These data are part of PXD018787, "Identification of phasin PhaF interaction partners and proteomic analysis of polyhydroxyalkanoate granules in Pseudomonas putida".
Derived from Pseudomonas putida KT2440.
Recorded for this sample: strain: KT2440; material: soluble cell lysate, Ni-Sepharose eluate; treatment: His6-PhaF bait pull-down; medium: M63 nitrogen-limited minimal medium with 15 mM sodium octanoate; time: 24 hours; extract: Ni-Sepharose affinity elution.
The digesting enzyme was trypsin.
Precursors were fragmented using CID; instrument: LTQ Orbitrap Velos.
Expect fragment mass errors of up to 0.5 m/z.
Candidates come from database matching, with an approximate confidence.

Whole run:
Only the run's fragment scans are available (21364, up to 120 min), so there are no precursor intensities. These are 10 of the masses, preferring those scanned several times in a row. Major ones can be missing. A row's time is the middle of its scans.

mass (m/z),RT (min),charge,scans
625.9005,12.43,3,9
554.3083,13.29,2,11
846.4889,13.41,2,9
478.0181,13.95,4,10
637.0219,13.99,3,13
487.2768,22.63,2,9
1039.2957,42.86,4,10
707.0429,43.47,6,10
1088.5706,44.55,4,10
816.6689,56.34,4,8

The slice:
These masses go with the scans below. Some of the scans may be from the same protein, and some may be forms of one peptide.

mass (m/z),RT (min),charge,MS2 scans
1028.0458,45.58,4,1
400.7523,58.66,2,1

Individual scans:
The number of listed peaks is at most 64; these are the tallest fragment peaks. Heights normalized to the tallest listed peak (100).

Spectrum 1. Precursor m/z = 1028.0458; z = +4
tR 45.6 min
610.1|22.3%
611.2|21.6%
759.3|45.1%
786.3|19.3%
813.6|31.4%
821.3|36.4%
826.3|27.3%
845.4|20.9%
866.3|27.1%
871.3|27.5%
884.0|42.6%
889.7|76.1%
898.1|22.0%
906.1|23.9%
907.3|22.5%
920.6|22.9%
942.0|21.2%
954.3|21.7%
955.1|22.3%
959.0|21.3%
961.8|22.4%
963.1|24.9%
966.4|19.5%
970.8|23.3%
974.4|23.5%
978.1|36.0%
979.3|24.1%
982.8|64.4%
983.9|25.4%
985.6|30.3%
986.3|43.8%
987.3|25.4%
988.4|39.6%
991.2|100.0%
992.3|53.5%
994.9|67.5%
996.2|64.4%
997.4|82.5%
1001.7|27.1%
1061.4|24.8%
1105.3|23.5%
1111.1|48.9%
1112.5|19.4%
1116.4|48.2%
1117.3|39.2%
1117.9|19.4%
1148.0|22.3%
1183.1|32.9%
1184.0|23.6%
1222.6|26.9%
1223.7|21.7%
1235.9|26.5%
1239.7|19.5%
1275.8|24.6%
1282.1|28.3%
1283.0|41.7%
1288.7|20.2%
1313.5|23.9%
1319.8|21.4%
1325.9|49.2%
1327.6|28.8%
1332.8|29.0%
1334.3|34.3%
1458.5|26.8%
Leading candidate: unassigned

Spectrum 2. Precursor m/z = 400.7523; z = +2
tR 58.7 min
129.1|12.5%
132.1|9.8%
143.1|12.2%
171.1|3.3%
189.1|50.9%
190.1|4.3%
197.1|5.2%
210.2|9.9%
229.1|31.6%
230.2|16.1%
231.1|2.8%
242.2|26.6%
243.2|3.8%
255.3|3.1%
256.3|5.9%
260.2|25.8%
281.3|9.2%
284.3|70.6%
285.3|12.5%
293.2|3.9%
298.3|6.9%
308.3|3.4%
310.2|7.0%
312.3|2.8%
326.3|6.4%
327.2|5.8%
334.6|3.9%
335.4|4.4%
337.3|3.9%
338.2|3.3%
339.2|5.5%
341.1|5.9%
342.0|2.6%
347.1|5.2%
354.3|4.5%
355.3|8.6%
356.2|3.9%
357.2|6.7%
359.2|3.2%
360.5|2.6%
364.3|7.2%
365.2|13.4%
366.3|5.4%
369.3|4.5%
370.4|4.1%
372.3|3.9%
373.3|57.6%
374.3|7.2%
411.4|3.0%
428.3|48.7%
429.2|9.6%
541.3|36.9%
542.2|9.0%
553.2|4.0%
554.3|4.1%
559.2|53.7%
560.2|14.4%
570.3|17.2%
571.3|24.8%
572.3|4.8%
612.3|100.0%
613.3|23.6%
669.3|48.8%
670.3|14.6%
Leading candidate: MKPALLK 90%
Ion assignments: {"y3": 373.3, "y6": 669.3, "b4": 428.3, "y5 or b5": 541.3, "b2-H2O or y2-H2O": 242.2, "y2 or b2": 260.2, "y6 M+1": 670.3, "y1-H2O": 129.1, "b4 M+1": 429.2, "y3-H2O": 355.3, "y3 M+1": 374.3, "b3": 357.2, "b3-H2O": 339.2}

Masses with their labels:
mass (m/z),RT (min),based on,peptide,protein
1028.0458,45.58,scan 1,no label,-
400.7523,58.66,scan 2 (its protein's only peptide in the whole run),MKPALLK,cidA (rests on one peptide)